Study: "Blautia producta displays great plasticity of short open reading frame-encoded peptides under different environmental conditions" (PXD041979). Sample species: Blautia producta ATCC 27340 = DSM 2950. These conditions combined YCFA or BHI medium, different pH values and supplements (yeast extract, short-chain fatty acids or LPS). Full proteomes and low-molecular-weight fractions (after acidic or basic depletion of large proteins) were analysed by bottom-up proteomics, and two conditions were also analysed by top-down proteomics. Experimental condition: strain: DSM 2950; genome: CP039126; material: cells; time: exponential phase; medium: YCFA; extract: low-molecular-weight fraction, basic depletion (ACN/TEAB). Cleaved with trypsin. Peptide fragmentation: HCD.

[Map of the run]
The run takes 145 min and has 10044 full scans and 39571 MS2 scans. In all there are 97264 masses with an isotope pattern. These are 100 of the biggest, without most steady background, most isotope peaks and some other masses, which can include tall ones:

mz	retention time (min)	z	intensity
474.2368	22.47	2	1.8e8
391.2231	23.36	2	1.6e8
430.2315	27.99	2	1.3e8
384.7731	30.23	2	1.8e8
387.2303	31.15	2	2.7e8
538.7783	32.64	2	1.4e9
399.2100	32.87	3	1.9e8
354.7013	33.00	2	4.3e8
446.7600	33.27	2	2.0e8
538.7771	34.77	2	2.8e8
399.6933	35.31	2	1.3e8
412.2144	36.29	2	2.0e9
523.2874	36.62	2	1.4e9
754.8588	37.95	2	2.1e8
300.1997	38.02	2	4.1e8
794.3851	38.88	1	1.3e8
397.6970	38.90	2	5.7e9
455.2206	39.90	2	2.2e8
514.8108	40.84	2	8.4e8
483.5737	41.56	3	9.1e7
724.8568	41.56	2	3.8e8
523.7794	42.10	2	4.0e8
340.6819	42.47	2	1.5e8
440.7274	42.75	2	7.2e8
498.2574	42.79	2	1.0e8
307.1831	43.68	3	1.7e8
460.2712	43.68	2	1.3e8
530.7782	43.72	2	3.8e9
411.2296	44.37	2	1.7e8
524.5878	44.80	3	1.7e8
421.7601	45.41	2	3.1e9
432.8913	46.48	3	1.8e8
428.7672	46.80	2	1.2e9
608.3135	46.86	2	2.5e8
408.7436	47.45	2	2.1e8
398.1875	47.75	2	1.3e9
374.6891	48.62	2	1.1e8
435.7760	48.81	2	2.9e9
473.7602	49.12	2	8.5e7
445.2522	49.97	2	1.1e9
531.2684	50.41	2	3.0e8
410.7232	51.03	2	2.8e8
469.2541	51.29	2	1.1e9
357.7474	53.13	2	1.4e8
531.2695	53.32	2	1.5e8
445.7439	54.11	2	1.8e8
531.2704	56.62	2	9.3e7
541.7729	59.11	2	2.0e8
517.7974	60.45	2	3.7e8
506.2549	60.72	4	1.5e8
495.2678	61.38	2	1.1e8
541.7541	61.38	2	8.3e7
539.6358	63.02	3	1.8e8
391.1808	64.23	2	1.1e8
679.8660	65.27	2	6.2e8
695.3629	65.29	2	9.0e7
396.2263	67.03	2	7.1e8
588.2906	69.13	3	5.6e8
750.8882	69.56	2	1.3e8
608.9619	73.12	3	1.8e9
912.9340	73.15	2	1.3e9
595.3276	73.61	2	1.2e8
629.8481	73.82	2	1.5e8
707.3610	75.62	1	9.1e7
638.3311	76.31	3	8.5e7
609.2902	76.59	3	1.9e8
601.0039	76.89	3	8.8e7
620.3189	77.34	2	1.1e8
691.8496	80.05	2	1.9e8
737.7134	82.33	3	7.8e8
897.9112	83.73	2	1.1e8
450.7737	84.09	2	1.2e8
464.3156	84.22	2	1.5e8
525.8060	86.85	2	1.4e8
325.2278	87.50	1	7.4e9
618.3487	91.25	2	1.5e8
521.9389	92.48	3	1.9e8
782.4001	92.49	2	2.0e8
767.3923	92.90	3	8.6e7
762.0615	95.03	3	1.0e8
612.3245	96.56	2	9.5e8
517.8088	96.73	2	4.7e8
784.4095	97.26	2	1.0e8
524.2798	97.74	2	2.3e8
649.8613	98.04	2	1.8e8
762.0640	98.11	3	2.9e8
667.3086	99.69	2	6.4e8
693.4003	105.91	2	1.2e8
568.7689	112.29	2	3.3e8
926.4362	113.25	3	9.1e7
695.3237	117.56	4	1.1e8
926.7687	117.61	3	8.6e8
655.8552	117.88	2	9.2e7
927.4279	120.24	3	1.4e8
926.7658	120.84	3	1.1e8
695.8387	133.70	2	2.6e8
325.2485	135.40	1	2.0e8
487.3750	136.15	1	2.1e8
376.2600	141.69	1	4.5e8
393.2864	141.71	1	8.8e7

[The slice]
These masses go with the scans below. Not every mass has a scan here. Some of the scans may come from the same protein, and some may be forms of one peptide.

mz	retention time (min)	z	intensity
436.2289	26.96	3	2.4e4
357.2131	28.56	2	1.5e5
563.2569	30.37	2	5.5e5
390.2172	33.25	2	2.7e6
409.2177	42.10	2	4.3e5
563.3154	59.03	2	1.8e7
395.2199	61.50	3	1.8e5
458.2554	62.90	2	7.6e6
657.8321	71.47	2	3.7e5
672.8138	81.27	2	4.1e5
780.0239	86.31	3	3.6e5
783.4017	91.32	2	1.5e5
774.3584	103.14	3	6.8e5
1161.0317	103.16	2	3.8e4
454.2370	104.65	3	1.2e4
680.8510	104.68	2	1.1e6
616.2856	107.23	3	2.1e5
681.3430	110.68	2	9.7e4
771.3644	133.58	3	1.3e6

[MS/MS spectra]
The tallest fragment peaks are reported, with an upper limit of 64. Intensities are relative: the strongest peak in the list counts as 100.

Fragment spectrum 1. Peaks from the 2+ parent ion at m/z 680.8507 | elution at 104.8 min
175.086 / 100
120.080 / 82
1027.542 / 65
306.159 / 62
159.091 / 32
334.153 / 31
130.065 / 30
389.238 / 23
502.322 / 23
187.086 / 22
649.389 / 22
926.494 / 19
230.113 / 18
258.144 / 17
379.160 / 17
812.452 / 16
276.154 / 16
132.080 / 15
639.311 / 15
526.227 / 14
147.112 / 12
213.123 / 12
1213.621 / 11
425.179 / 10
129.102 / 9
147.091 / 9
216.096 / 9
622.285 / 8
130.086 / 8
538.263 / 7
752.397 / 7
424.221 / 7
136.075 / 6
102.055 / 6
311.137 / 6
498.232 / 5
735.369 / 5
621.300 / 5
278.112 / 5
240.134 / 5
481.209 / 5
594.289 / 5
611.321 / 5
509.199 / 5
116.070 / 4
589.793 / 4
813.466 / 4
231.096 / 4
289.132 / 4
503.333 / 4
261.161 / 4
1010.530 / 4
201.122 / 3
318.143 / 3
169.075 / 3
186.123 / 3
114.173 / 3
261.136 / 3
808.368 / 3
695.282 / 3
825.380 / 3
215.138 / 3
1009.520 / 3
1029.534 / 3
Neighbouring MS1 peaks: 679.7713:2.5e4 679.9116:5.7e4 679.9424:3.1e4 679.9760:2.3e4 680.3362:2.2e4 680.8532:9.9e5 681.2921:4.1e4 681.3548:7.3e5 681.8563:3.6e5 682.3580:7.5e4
Best hit: FWTNYFLIEK
ID confidence: 0.99
From: SEC-C domain-containing protein (GXM18_21235, A0ABX6JCP6)
Assignments:
- 120.080: Imm-F
- 1027.542: y(8)
- 306.159: a(2)
- 159.091: Imm-W
- 334.153: b(2)
- 389.238: y(3)
- 502.322: y(4)
- 649.389: y(5)
- 926.494: y(7)
- 258.144: y(2)-H2O
- 379.160: int(TNY)
- 812.452: y(6)
- 276.154: y(2)
- 526.227: int(TNYF)
- 147.112: y(1)
- 1213.621: y(9)
- 425.179: int(NYF)
- 129.102: y(1)-H2O
- 216.096: int(TN)
- 130.086: y(1)-NH3
- 538.263: int(NYFL)
- 424.221: int(YFL)
- 136.075: Imm-Y
- 102.055: Imm-E
- 311.137: int(YF)
- 278.112: int(NY)
- 695.282: b(5)-NH3

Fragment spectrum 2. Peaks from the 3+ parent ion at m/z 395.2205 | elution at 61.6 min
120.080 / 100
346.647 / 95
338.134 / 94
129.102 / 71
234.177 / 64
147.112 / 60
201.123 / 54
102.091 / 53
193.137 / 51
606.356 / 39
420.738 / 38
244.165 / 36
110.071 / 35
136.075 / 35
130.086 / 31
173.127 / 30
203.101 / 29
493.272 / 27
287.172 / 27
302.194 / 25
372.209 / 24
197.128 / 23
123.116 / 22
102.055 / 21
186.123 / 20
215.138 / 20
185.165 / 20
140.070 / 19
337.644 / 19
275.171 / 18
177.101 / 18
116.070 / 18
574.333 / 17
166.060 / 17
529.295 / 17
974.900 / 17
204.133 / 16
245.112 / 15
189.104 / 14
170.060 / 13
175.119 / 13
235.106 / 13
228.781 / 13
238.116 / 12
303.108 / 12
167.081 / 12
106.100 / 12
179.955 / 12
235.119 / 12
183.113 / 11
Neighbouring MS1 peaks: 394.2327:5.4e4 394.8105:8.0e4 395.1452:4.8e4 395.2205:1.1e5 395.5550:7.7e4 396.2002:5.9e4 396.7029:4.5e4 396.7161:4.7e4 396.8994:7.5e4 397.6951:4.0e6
Best hit: TELPHIAFAGK
ID confidence: 0.95
From: Probable GTP-binding protein EngB (engB, A0ABX6J7Y2)
Assignments:
- 120.080: Imm-F
- 129.102: y(1)-H2O
- 147.112: y(1)
- 606.356: y(6)
- 420.738: y(8)(2+)
- 110.071: Imm-H
- 130.086: y(1)-NH3
- 203.101: a(2)
- 493.272: y(5)
- 372.209: y(7)(2+)
- 102.055: Imm-E
- 186.123: y(2)-H2O
- 275.171: y(3)
- 204.133: y(2)

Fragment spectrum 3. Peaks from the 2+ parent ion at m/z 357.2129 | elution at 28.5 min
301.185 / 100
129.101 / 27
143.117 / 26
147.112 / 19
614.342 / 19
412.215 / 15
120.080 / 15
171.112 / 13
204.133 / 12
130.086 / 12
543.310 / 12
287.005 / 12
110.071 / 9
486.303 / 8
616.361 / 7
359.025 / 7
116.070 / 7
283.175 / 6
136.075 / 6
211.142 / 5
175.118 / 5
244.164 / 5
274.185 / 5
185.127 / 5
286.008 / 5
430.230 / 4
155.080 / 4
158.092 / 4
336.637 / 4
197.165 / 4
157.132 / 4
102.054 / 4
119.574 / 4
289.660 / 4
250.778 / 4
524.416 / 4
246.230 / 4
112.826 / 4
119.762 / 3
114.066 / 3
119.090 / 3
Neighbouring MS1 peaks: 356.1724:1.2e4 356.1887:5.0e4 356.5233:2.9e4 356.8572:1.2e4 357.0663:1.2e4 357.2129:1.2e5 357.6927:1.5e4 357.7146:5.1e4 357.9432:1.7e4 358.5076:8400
Best hit: VALEPGK
ID confidence: 0.99
From: NAD(P)-dependent alcohol dehydrogenase (GXM18_22860, A0ABX6JD45)
Assignments:
- 301.185: y(3)
- 129.101: y(1)-H2O
- 143.117: a(2)
- 147.112: y(1)
- 614.342: y(6)
- 412.215: y(4)-H2O
- 171.112: b(2)
- 204.133: y(2)
- 130.086: y(1)-NH3
- 543.310: y(5)
- 283.175: y(3)-H2O
- 185.127: int(AL)
- 430.230: y(4)
- 155.080: int(PG)
- 157.132: int(AL-CO)
- 102.054: Imm-E

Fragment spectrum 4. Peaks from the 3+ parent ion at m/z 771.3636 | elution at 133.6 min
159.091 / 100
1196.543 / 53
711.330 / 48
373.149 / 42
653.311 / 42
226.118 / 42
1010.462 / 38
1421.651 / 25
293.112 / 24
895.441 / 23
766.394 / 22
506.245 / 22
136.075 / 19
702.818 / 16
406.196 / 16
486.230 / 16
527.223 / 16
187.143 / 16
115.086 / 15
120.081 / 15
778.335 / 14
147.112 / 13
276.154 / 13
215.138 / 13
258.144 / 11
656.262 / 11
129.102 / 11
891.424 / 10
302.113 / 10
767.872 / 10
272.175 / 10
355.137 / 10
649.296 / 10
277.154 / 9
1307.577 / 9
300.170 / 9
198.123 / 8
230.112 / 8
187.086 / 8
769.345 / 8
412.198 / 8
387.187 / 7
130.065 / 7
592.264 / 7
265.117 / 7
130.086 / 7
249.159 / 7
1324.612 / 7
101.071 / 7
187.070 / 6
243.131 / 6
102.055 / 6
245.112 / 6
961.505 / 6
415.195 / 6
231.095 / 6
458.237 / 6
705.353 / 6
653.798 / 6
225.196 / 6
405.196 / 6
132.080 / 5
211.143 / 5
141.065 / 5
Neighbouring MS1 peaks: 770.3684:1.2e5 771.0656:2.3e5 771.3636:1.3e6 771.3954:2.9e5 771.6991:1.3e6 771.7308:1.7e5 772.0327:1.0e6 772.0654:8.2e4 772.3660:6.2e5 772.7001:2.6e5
Best hit: ADWLYELPQWDEIFTEEK
ID confidence: 0.99
From: SEC-C domain-containing protein (GXM18_21235, A0ABX6JCP6)
Assignments:
- 159.091: Imm-W
- 1196.543: y(9)
- 711.330: y(11)(2+)
- 373.149: b(3)
- 653.311: y(5)
- 226.118: int(PQ)
- 1010.462: y(8)
- 1421.651: y(11)
- 293.112: int(YE)
- 895.441: y(7)
- 766.394: y(6)
- 506.245: y(4)
- 136.075: Imm-Y
- 702.818: y(11)-NH3(2+)
- 406.196: int(LYE)
- 486.230: b(4)
- 527.223: int(PQWD)
- 120.081: Imm-F
- 778.335: b(6)
- 147.112: y(1)
- 276.154: y(2)
- 215.138: int(EL-CO)
- 258.144: y(2)-H2O
- 656.262: int(PQWDE)
- 129.102: y(1)-H2O
- 891.424: b(7)
- 302.113: int(DW)
- 767.872: y(12)(2+)
- 272.175: int(WL-CO)
- 355.137: b(3)-H2O
- 649.296: b(5)
- 277.154: int(LY)
- 1307.577: y(10)-NH3
- 300.170: int(WL)
- 198.123: int(PQ-CO)
- 769.345: int(PQWDEI)
- 412.198: int(PQW)
- 387.187: y(3)-H2O
- 265.117: int(YE-CO)
- 130.086: y(1)-NH3
- 249.159: int(LY-CO)
- 1324.612: y(10)
- 101.071: Imm-Q
- 187.070: b(2)
- 243.131: int(EL)
- 102.055: Imm-E
- 245.112: y(4)-NH3(2+)
- 415.195: int(DWL)
- 231.095: int(TE)
- 458.237: a(4)
- 653.798: y(10)-H2O(2+)
- 405.196: y(3)
- 211.143: int(LP)

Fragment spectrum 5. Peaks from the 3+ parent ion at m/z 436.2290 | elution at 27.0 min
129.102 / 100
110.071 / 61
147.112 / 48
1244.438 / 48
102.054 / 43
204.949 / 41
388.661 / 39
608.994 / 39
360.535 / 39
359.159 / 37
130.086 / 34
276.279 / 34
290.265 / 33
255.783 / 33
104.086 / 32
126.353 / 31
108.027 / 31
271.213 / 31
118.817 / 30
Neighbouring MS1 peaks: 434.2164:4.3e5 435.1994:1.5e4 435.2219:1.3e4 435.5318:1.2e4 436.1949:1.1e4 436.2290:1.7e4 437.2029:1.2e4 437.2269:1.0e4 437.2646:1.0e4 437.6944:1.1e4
Best hit: no reliable match

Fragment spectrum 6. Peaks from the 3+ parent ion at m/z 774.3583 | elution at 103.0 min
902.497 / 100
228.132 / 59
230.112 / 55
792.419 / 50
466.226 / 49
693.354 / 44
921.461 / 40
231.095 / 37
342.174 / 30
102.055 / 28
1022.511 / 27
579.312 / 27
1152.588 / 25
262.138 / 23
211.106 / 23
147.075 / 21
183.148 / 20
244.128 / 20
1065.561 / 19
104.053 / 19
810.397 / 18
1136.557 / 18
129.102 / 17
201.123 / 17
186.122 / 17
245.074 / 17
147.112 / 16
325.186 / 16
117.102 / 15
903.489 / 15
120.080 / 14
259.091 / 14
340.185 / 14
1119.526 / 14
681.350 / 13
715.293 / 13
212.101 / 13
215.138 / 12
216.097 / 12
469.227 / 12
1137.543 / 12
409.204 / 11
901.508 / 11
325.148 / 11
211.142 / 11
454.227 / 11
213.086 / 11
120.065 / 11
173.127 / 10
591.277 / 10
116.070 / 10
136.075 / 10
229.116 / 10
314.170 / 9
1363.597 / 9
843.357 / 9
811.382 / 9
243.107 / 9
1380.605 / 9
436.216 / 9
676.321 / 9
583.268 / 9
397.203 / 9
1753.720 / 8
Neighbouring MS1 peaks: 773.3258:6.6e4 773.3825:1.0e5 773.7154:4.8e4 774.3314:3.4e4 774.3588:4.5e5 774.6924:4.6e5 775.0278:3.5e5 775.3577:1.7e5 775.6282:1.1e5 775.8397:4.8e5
Best hit: VQNPIEEMDENTEVNLGFDK
ID confidence: 0.99
From: SEC-C domain-containing protein (GXM18_21235, A0ABX6JCP6)
Assignments:
- 228.132: b(2)
- 792.419: y(7)
- 466.226: y(4)
- 693.354: y(6)
- 921.461: y(8)
- 231.095: int(TE)
- 342.174: b(3)
- 102.055: Imm-E
- 1022.511: y(9)
- 579.312: y(5)
- 262.138: y(2)
- 211.106: b(2)-NH3
- 183.148: int(PI-CO)
- 244.128: y(2)-H2O
- 104.053: Imm-M
- 810.397: b(7)
- 1136.557: y(10)
- 129.102: y(1)-H2O
- 201.123: int(EV-CO)
- 245.074: int(DE)
- 147.112: y(1)
- 325.186: int(NPI)
- 120.080: Imm-F
- 259.091: int(EE)
- 340.185: int(PIE)
- 1119.526: y(10)-NH3
- 681.350: b(6)
- 715.293: int(PIEEMD)
- 212.101: int(NP)
- 216.097: int(NT)
- 469.227: int(PIEE)
- 409.204: y(3)
- 325.148: b(3)-NH3
- 211.142: int(PI)
- 454.227: int(NPIE)
- 213.086: int(TE-H2O)
- 229.116: int(EV)
- 1363.597: y(12)-NH3
- 243.107: int(QN)
- 1380.605: y(12)
- 676.321: y(6)-NH3

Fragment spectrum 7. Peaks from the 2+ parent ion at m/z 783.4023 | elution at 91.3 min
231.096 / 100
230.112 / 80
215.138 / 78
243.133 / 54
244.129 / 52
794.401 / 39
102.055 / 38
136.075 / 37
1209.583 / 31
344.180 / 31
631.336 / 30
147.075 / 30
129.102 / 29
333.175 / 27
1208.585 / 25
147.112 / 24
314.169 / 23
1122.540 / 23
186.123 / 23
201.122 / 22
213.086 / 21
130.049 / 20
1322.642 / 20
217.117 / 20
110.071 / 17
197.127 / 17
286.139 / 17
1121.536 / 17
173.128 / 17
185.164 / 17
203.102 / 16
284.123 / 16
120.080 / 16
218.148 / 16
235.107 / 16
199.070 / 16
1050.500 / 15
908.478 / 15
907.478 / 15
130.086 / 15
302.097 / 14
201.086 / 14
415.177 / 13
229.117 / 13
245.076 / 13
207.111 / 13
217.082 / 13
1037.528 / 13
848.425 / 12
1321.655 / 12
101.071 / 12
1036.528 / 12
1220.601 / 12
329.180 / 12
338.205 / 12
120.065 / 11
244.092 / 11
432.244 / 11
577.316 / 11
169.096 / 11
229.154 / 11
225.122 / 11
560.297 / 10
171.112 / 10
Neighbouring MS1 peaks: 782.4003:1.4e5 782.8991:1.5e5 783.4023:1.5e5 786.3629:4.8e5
Best hit: ELLGDELYAQVDAK selected as M+2
ID confidence: 0.99
From: DUF4355 domain-containing protein (GXM18_27435, A0ABX6JJJ3)
Assignments:
- 215.138: a(2)
- 243.133: b(2)
- 794.401: y(7)
- 102.055: a(1)
- 136.075: Imm-Y
- 1209.583: y(11)+i
- 631.336: y(6)
- 129.102: y(1)-H2O
- 333.175: y(3)
- 1208.585: y(11)
- 147.112: y(1)
- 201.122: y(2)-NH3
- 286.139: int(LGD)
- 218.148: y(2)
- 908.478: y(8)+i
- 907.478: y(8)
- 130.086: y(1)-NH3
- 302.097: int(GDE)
- 415.177: int(LGDE)
- 1037.528: y(9)+i
- 1321.655: y(12)
- 101.071: Imm-Q
- 1036.528: y(9)
- 338.205: b(3)-H2O
- 432.244: y(4)
- 225.122: b(2)-H2O
- 560.297: y(5)

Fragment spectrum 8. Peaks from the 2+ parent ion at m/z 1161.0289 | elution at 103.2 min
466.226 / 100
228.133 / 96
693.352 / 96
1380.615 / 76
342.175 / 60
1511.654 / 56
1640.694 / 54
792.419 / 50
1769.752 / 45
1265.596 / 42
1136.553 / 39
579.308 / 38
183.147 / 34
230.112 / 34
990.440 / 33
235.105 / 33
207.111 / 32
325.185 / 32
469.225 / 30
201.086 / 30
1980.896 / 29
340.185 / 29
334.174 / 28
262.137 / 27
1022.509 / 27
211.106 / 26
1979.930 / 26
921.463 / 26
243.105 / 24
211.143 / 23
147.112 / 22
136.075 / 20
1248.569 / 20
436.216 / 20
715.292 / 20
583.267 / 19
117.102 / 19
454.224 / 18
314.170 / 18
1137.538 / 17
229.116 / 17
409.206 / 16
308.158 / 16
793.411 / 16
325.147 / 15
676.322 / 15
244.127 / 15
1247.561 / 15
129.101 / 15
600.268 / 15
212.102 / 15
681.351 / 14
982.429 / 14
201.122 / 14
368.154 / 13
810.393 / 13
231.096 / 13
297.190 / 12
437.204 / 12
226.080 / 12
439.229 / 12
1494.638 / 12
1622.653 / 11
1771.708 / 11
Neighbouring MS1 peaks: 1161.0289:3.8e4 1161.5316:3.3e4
The same neutral mass as scan 6, at another charge and at about the same time. Recurring here: that scan's y(4), y(5), y(6), y(7), y(8), y(9), y(10) and y(12).
Best hit: VQNPIEEMDENTEVNLGFDK
ID confidence: 0.99
From: SEC-C domain-containing protein (GXM18_21235, A0ABX6JCP6)
Assignments:
- 466.226: y(4)
- 228.133: b(2)
- 693.352: y(6)
- 1380.615: y(12)
- 342.175: b(3)
- 1511.654: y(13)
- 1640.694: y(14)
- 792.419: y(7)
- 1769.752: y(15)
- 1265.596: y(11)
- 1136.553: y(10)
- 579.308: y(5)
- 183.147: int(PI-CO)
- 990.440: y(17)(2+)
- 325.185: int(NPI)
- 469.225: int(PIEE)
- 340.185: int(PIE)
- 262.137: y(2)
- 1022.509: y(9)
- 211.106: b(2)-NH3
- 921.463: y(8)
- 243.105: int(QN)
- 211.143: int(PI)
- 147.112: y(1)
- 1248.569: y(11)-NH3
- 715.292: int(PIEEMD)
- 454.224: int(NPIE)
- 229.116: int(EV)
- 409.206: y(3)
- 325.147: b(3)-NH3
- 676.322: y(6)-NH3
- 244.127: y(2)-H2O
- 129.101: y(1)-H2O
- 600.268: int(PIEEM)
- 212.102: int(NP)
- 681.351: b(6)
- 201.122: int(EV-CO)
- 810.393: b(7)
- 231.096: int(TE)
- 439.229: b(4)
- 1494.638: y(13)-NH3

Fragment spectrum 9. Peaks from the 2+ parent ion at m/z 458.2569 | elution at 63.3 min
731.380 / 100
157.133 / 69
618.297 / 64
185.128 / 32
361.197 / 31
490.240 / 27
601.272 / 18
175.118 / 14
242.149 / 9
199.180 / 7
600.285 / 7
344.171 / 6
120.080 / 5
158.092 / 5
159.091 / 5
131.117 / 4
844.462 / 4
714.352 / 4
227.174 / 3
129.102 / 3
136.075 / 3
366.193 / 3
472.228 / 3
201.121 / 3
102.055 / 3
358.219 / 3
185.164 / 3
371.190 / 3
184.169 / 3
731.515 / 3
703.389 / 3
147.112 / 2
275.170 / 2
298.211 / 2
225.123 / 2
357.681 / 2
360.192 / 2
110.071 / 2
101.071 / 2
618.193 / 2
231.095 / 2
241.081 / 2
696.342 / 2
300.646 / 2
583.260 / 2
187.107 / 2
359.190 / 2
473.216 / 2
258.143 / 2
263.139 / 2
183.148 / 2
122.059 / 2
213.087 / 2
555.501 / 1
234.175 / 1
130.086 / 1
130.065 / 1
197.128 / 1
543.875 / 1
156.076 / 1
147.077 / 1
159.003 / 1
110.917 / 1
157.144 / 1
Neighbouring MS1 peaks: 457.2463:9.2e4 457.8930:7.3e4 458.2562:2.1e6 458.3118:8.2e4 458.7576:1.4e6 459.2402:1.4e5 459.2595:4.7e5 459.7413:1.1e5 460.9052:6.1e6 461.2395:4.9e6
Best hit: ALLQEWR
ID confidence: 0.99
From: SEC-C domain-containing protein (GXM18_21235, A0ABX6JCP6)
Assignments:
- 731.380: y(5)
- 157.133: a(2)
- 618.297: y(4)
- 185.128: b(2)
- 361.197: y(2)
- 490.240: y(3)
- 601.272: y(4)-NH3
- 175.118: y(1)
- 242.149: int(LQ)
- 199.180: int(LL-CO)
- 600.285: y(4)-H2O
- 344.171: y(2)-NH3
- 158.092: y(1)-NH3
- 159.091: Imm-W
- 844.462: y(6)
- 714.352: y(5)-NH3
- 227.174: int(LL)
- 366.193: y(5)(2+)
- 472.228: y(3)-H2O
- 102.055: Imm-E
- 371.190: int(LQE)
- 298.211: b(3)
- 357.681: y(5)-NH3(2+)
- 101.071: Imm-Q
- 300.646: y(4)-H2O(2+)
- 473.216: y(3)-NH3

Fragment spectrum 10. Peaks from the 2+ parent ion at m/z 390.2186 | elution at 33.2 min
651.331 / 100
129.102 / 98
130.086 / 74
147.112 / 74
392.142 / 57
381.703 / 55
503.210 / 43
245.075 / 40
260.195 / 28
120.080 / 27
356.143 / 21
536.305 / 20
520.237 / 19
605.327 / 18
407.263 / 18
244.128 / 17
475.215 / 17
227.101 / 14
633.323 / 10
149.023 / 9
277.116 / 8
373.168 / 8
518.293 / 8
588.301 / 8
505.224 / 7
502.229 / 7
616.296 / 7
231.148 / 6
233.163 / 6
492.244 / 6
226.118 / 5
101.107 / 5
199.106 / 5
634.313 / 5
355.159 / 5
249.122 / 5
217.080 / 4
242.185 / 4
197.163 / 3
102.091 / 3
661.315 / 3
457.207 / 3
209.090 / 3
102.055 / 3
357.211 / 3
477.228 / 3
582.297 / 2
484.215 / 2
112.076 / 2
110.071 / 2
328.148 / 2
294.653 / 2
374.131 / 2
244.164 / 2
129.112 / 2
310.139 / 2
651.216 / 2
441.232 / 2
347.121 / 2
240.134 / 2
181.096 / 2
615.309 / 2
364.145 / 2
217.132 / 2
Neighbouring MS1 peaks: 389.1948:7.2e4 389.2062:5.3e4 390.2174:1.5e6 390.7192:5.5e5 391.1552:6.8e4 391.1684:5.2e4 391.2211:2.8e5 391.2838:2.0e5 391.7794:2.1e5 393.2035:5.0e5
Best hit: TGVDFLK
ID confidence: 0.65
From: 3-dehydroquinate synthase (aroB, A0ABX6J3L1), if the peptide is right
Assignments:
- 129.102: y(1)-H2O
- 130.086: y(1)-NH3
- 147.112: y(1)
- 381.703: precursor-NH3(2+)
- 260.195: y(2)
- 120.080: Imm-F
- 520.237: b(5)
- 605.327: a(6)
- 407.263: y(3)
- 633.323: b(6)
- 373.168: b(4)
- 502.229: b(5)-H2O
- 492.244: a(5)
- 101.107: Imm-K
- 355.159: b(4)-H2O
- 242.185: y(2)-H2O
- 240.134: b(3)-H2O
- 615.309: b(6)-H2O

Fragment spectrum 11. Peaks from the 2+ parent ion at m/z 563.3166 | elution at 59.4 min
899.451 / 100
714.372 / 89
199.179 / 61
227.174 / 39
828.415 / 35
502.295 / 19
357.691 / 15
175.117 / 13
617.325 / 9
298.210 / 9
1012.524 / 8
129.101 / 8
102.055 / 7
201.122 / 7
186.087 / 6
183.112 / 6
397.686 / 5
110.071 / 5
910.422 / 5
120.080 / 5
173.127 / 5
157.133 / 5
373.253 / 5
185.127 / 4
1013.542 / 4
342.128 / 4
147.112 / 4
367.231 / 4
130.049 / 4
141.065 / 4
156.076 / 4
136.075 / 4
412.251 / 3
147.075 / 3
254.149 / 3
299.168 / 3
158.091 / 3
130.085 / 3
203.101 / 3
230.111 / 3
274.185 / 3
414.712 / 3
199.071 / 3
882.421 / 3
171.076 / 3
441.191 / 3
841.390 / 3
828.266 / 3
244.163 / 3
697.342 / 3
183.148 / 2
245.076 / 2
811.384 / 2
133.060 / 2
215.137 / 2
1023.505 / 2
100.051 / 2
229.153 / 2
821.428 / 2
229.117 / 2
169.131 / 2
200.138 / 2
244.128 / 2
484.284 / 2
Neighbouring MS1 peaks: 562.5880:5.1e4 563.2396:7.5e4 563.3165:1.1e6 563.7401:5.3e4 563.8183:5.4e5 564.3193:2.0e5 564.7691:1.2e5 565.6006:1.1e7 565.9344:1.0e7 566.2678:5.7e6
Best hit: LLANPDEVVR
ID confidence: 0.99
From: SEC-C domain-containing protein (GXM18_21235, A0ABX6JCP6)
Assignments:
- 899.451: y(8)
- 714.372: y(6)
- 199.179: a(2)
- 227.174: b(2)
- 828.415: y(7)
- 502.295: y(4)
- 357.691: y(6)(2+)
- 175.117: y(1)
- 617.325: y(5)
- 298.210: b(3)
- 102.055: Imm-E
- 201.122: int(EV-CO)
- 186.087: int(AN)
- 157.133: int(LA-CO)
- 373.253: y(3)
- 185.127: int(LA)
- 342.128: int(PDE)
- 412.251: b(4)
- 299.168: int(LAN)
- 158.091: y(1)-NH3
- 274.185: y(2)
- 414.712: y(7)(2+)
- 882.421: y(8)-NH3
- 441.191: int(PDEV)
- 697.342: y(6)-NH3
- 245.076: int(DE)
- 811.384: y(7)-NH3
- 229.117: int(EV)
- 484.284: y(4)-H2O

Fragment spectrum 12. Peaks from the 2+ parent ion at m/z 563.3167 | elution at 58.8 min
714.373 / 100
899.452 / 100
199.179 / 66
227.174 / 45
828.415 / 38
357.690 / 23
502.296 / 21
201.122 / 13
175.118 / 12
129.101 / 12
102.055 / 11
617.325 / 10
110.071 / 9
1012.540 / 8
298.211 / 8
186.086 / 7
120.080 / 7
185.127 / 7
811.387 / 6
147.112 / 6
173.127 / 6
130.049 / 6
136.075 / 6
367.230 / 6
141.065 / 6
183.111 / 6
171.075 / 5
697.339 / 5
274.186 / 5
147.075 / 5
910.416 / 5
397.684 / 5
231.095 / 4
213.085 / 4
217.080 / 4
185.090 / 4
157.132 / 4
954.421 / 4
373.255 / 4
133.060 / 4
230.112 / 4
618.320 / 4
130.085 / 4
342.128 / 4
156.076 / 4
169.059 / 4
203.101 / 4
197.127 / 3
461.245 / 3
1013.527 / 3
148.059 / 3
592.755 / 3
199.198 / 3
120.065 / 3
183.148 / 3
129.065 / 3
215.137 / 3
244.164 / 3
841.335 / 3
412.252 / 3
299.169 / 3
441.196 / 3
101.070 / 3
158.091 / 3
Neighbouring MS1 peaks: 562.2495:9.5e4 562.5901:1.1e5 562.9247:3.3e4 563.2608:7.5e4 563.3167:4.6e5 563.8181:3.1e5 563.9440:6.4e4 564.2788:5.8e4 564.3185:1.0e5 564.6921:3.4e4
The same precursor as scan 11. Shared peaks include scan 11's y(2), y(3), y(4), y(5), y(6), y(6)(2+), y(7) and y(8).
Best hit: LLANPDEVVR
ID confidence: 0.99
From: SEC-C domain-containing protein (GXM18_21235, A0ABX6JCP6)
Assignments:
- 714.373: y(6)
- 899.452: y(8)
- 199.179: a(2)
- 227.174: b(2)
- 828.415: y(7)
- 357.690: y(6)(2+)
- 502.296: y(4)
- 175.118: y(1)
- 102.055: Imm-E
- 617.325: y(5)
- 1012.540: y(9)
- 298.211: b(3)
- 186.086: int(AN)
- 185.127: int(LA)
- 811.387: y(7)-NH3
- 274.186: y(2)
- 213.085: int(PD)
- 185.090: int(PD-CO)
- 157.132: int(LA-CO)
- 373.255: y(3)
- 342.128: int(PDE)
- 412.252: b(4)
- 299.169: int(LAN)
- 441.196: int(PDEV)
- 158.091: y(1)-NH3

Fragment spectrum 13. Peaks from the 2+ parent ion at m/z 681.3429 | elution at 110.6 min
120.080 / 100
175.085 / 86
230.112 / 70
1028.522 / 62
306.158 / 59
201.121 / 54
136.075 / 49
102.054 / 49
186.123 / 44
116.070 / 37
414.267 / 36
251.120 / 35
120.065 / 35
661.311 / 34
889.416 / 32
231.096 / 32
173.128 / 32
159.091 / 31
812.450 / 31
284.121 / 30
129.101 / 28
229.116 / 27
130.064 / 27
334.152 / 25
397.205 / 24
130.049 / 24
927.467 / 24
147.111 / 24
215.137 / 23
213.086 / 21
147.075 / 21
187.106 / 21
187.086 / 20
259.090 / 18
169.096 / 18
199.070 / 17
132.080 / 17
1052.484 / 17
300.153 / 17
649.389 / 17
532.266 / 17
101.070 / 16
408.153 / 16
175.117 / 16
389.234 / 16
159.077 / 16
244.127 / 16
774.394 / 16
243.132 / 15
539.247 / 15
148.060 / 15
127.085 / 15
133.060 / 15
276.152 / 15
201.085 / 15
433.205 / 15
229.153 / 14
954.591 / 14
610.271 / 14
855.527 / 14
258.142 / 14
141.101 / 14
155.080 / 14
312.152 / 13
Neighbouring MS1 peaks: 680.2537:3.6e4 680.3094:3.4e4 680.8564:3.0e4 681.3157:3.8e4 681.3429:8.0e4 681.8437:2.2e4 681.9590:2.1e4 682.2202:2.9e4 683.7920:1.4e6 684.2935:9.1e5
Compared with scan 1, the neutral mass is about 0.98 Da heavier. Recurring here: that scan's b(2), y(1), y(2), y(3), y(5) and y(6). Shifted by that mass: scan 1's y(7) to 927.467, y(8) to 1028.522.
Best hit: FWTN[Deamidated]YFLIEK
ID confidence: 0.99
From: SEC-C domain-containing protein (GXM18_21235, A0ABX6JCP6)
Assignments:
- 120.080: Imm-F
- 1028.522: y(8)
- 306.158: a(2)
- 136.075: Imm-Y
- 102.054: Imm-E
- 159.091: Imm-W
- 812.450: y(6)
- 129.101: y(1)-H2O
- 334.152: b(2)
- 927.467: y(7)
- 147.111: y(1)
- 649.389: y(5)
- 389.234: y(3)
- 539.247: int(N[Deamidated]YFL)
- 276.152: y(2)
- 258.142: y(2)-H2O

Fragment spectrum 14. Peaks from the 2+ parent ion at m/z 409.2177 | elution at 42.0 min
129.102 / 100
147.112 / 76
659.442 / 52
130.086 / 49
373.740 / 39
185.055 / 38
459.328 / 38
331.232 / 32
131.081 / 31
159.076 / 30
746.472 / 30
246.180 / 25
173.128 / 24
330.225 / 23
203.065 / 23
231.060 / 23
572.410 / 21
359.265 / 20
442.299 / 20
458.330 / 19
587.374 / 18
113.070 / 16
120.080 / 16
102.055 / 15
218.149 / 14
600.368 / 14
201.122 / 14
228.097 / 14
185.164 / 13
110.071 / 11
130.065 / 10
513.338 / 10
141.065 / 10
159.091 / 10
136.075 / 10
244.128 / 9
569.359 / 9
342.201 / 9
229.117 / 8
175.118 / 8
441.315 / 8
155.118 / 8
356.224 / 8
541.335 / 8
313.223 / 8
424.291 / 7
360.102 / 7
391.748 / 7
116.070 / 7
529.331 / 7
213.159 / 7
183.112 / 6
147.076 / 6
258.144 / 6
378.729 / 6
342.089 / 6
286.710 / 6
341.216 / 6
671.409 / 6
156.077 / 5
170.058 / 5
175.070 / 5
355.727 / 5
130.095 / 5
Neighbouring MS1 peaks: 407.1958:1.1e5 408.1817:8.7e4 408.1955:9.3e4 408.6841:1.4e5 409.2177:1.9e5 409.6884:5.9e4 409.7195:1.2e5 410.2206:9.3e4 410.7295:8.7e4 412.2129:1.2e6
Best hit: DDEVLVK
ID confidence: 0.99
From: NAD(P)-dependent alcohol dehydrogenase (GXM18_22860, A0ABX6JD45)
Assignments:
- 129.102: y(1)-H2O
- 147.112: y(1)
- 130.086: y(1)-NH3
- 246.180: y(2)
- 203.065: a(2)
- 231.060: b(2)
- 359.265: y(3)
- 458.330: y(4)
- 587.374: y(5)
- 102.055: Imm-E
- 569.359: y(5)-H2O
- 342.201: int(EVL)
- 360.102: b(3)
- 342.089: b(3)-H2O

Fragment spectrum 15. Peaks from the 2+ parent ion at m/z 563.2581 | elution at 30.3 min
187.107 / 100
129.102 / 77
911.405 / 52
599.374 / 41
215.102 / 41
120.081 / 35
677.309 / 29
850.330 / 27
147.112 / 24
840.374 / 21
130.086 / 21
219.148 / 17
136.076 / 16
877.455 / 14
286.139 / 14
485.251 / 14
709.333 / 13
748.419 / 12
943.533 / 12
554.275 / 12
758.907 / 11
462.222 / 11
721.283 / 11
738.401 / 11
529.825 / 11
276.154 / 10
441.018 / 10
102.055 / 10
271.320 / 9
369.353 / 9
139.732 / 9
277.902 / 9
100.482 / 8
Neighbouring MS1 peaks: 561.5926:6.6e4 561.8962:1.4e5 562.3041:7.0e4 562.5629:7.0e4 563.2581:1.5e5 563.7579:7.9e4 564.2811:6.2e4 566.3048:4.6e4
Best hit: DVAYSQEADK
ID confidence: 0.90
From: SEC-C domain-containing protein (GXM18_21235, A0ABX6JCP6)
Assignments:
- 187.107: a(2)
- 129.102: y(1)-H2O
- 911.405: y(8)
- 215.102: b(2)
- 677.309: y(6)
- 147.112: y(1)
- 840.374: y(7)
- 130.086: y(1)-NH3
- 136.076: Imm-Y
- 286.139: b(3)
- 462.222: y(4)
- 102.055: Imm-E

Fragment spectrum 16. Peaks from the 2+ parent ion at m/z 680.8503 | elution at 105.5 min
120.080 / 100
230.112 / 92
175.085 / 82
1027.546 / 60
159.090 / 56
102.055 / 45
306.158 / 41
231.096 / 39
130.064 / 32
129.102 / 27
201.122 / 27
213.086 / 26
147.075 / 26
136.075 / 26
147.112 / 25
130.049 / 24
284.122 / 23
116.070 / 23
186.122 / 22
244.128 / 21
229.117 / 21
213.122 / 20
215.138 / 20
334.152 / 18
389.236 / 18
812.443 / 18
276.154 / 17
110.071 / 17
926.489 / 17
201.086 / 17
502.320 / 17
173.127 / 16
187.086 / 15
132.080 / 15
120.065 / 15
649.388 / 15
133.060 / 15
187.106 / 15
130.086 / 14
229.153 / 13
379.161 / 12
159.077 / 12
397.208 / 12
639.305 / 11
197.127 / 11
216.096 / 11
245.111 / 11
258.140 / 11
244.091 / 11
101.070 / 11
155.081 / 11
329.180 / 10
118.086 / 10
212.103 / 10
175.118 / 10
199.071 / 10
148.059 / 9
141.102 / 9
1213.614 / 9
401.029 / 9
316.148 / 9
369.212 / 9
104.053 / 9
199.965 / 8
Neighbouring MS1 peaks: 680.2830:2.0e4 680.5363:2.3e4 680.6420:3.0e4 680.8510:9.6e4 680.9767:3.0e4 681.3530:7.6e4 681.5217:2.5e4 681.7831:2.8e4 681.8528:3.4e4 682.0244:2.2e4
Same precursor as scan 1. Recurring here: that scan's y(2), y(3), y(4), y(5), y(6), y(7), y(8) and y(9).
Best hit: FWTNYFLIEK
ID confidence: 0.99
From: SEC-C domain-containing protein (GXM18_21235, A0ABX6JCP6)
Assignments:
- 120.080: Imm-F
- 1027.546: y(8)
- 159.090: Imm-W
- 102.055: Imm-E
- 306.158: a(2)
- 129.102: y(1)-H2O
- 136.075: Imm-Y
- 147.112: y(1)
- 334.152: b(2)
- 389.236: y(3)
- 812.443: y(6)
- 276.154: y(2)
- 926.489: y(7)
- 502.320: y(4)
- 649.388: y(5)
- 130.086: y(1)-NH3
- 379.161: int(TNY)
- 258.140: y(2)-H2O
- 1213.614: y(9)

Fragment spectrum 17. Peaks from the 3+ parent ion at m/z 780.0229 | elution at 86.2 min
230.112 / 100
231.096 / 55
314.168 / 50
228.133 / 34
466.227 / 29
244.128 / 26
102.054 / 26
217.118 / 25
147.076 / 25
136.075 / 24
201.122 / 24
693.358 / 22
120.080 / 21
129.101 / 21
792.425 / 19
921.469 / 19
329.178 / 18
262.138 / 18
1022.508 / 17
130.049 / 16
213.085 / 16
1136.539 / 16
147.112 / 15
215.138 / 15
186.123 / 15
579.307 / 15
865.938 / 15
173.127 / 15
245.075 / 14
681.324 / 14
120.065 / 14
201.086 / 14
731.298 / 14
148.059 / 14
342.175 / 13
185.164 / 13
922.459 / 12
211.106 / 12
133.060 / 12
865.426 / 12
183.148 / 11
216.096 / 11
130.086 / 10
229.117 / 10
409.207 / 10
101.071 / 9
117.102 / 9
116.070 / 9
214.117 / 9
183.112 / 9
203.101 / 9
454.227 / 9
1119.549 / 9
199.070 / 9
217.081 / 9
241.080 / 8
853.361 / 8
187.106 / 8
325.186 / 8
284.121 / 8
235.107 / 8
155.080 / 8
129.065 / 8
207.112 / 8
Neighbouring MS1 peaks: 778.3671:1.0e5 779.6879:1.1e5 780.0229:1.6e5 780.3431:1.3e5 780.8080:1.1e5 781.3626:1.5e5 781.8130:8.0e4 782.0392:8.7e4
Best hit: VQNPIEEM[Oxidation]DENTEVNLGFDK selected as M+1
ID confidence: 0.98
From: SEC-C domain-containing protein (GXM18_21235, A0ABX6JCP6)
Assignments:
- 228.133: b(2)
- 466.227: y(4)
- 244.128: y(2)-H2O
- 102.054: Imm-E
- 693.358: y(6)
- 120.080: Imm-F
- 129.101: y(1)-H2O
- 792.425: y(7)
- 921.469: y(8)
- 262.138: y(2)
- 1022.508: y(9)
- 147.112: y(1)
- 579.307: y(5)
- 342.175: b(3)
- 211.106: b(2)-NH3
- 130.086: y(1)-NH3
- 409.207: y(3)
- 101.071: Imm-Q
- 454.227: int(NPIE)
- 325.186: int(NPI)

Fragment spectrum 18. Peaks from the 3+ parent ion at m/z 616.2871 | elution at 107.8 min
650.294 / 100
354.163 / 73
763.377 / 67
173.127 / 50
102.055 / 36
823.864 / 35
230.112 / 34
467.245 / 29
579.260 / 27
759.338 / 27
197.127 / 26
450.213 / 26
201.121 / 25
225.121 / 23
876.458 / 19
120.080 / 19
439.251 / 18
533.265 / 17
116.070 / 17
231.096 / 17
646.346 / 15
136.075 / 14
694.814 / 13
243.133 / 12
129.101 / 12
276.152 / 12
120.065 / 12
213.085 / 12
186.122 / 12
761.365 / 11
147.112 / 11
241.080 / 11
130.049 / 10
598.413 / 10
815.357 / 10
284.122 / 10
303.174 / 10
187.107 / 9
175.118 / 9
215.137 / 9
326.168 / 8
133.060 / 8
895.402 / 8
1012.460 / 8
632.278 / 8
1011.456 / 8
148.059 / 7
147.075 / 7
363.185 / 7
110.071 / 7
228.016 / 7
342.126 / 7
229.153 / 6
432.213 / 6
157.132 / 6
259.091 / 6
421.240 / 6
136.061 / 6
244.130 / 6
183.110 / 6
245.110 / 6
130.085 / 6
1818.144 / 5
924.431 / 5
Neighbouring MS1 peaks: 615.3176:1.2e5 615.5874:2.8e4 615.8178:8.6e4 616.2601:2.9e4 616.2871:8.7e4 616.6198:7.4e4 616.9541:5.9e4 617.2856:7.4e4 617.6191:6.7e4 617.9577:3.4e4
Best hit: no peptide assigned

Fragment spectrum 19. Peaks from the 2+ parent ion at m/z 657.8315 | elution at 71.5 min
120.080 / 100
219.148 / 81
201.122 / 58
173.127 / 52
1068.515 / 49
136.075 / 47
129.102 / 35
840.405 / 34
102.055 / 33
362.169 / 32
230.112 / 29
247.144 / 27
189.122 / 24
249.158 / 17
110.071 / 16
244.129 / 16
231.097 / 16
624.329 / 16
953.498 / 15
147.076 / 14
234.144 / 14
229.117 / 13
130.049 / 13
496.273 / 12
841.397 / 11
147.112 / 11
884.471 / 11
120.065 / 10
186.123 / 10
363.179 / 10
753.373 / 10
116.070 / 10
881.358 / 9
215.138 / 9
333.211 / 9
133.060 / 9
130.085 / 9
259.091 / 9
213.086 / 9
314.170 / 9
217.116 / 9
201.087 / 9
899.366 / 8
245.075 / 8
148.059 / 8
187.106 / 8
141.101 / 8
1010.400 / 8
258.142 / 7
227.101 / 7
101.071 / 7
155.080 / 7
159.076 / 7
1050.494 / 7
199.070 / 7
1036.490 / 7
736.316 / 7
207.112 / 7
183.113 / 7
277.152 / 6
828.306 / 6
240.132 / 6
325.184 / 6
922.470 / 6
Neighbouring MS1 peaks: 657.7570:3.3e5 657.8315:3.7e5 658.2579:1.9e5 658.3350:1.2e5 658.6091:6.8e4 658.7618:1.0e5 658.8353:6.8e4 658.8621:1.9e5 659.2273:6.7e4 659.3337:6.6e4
Best hit: FVDLSEGAYVSK
ID confidence: 0.99
From: DUF4355 domain-containing protein (GXM18_27435, A0ABX6JJJ3)
Assignments:
- 120.080: Imm-F
- 219.148: a(2)
- 201.122: int(LS)
- 173.127: int(LS-CO)
- 1068.515: y(10)
- 136.075: Imm-Y
- 129.102: y(1)-H2O
- 840.405: y(8)
- 102.055: Imm-E
- 362.169: b(3)
- 247.144: b(2)
- 624.329: y(6)
- 234.144: y(2)
- 229.117: int(DL)
- 496.273: y(4)
- 147.112: y(1)
- 753.373: y(7)
- 333.211: y(3)
- 130.085: y(1)-NH3
- 217.116: y(2)-NH3
- 187.106: int(VS)
- 1050.494: y(10)-H2O
- 183.113: int(LS-H2O)

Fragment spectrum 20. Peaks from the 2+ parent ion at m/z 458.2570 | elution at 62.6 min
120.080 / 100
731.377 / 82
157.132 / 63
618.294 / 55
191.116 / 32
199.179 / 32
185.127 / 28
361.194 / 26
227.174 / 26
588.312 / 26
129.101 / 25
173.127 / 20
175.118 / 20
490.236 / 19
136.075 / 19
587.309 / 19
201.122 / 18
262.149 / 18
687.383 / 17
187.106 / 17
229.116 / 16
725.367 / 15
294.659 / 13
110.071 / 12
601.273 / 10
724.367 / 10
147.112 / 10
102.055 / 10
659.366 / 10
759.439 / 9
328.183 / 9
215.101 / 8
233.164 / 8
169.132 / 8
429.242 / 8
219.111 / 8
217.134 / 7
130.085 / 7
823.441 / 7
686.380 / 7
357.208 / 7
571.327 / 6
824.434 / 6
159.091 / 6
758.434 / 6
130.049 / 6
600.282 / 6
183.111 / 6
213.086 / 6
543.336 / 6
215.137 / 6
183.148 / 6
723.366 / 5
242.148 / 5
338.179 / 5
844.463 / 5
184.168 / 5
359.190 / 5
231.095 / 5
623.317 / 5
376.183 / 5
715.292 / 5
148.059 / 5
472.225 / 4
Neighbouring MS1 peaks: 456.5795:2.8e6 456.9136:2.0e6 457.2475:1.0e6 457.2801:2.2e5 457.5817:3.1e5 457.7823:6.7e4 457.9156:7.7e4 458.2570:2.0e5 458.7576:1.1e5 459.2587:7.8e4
The same precursor as scan 9. Shared peaks include that scan's b(2), y(1), y(2), y(3), y(4), y(5) and y(6).
Best hit: ALLQEWR
ID confidence: 0.99
From: SEC-C domain-containing protein (GXM18_21235, A0ABX6JCP6)
Assignments:
- 731.377: y(5)
- 157.132: a(2)
- 618.294: y(4)
- 185.127: b(2)
- 361.194: y(2)
- 175.118: y(1)
- 490.236: y(3)
- 601.273: y(4)-NH3
- 724.367: b(6)-NH3
- 102.055: Imm-E
- 159.091: Imm-W
- 600.282: y(4)-H2O
- 844.463: y(6)
- 472.225: y(3)-H2O

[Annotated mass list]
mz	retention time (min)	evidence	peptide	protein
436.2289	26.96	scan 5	no label	-
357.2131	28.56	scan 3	VALEPGK	NAD(P)-dependent alcohol dehydrogenase (A0ABX6JD45)
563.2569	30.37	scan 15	DVAYSQEADK	SEC-C domain-containing protein (A0ABX6JCP6)
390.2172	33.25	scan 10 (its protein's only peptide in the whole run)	TGVDFLK (uncertain)	aroB, if the peptide is right (rests on one peptide)
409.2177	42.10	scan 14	DDEVLVK	NAD(P)-dependent alcohol dehydrogenase (A0ABX6JD45)
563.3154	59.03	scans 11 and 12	LLANPDEVVR	SEC-C domain-containing protein (A0ABX6JCP6)
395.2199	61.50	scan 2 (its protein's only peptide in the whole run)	TELPHIAFAGK	engB (rests on one peptide)
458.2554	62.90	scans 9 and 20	ALLQEWR	SEC-C domain-containing protein (A0ABX6JCP6)
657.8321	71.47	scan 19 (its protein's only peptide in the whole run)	FVDLSEGAYVSK	DUF4355 domain-containing protein (A0ABX6JJJ3) (rests on one peptide)
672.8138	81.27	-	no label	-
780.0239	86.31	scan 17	VQNPIEEM[Oxidation]DENTEVNLGFDK selected as M+1	SEC-C domain-containing protein (A0ABX6JCP6)
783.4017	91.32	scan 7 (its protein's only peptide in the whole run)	ELLGDELYAQVDAK selected as M+2	DUF4355 domain-containing protein (A0ABX6JJJ3) (rests on one peptide)
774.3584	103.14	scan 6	VQNPIEEMDENTEVNLGFDK	SEC-C domain-containing protein (A0ABX6JCP6)
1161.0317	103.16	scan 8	VQNPIEEMDENTEVNLGFDK	SEC-C domain-containing protein (A0ABX6JCP6)
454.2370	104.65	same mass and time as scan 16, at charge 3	FWTNYFLIEK	SEC-C domain-containing protein (A0ABX6JCP6)
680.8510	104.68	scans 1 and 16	FWTNYFLIEK	SEC-C domain-containing protein (A0ABX6JCP6)
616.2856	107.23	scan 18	no label	-
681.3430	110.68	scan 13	FWTN[Deamidated]YFLIEK	SEC-C domain-containing protein (A0ABX6JCP6)
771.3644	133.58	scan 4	ADWLYELPQWDEIFTEEK	SEC-C domain-containing protein (A0ABX6JCP6)

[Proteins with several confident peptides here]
- Scans 1, 4, 6, 8, 9, 11, 12, 13, 15, 16, 17 and 20: 6 peptides of SEC-C domain-containing protein (GXM18_21235, A0ABX6JCP6). These scans cover residues 2-18, 24-33, 39-48, 78-97 and 109-126 of its 168 residues.
- Scans 3 and 14: 2 peptides of NAD(P)-dependent alcohol dehydrogenase (GXM18_22860, A0ABX6JD45). These scans cover residues 28-34 and 88-94 of its 349 residues.
- Scans 7 and 19: 2 peptides of DUF4355 domain-containing protein (GXM18_27435, A0ABX6JJJ3). These scans cover residues 7-20 and 37-48 of its 213 residues.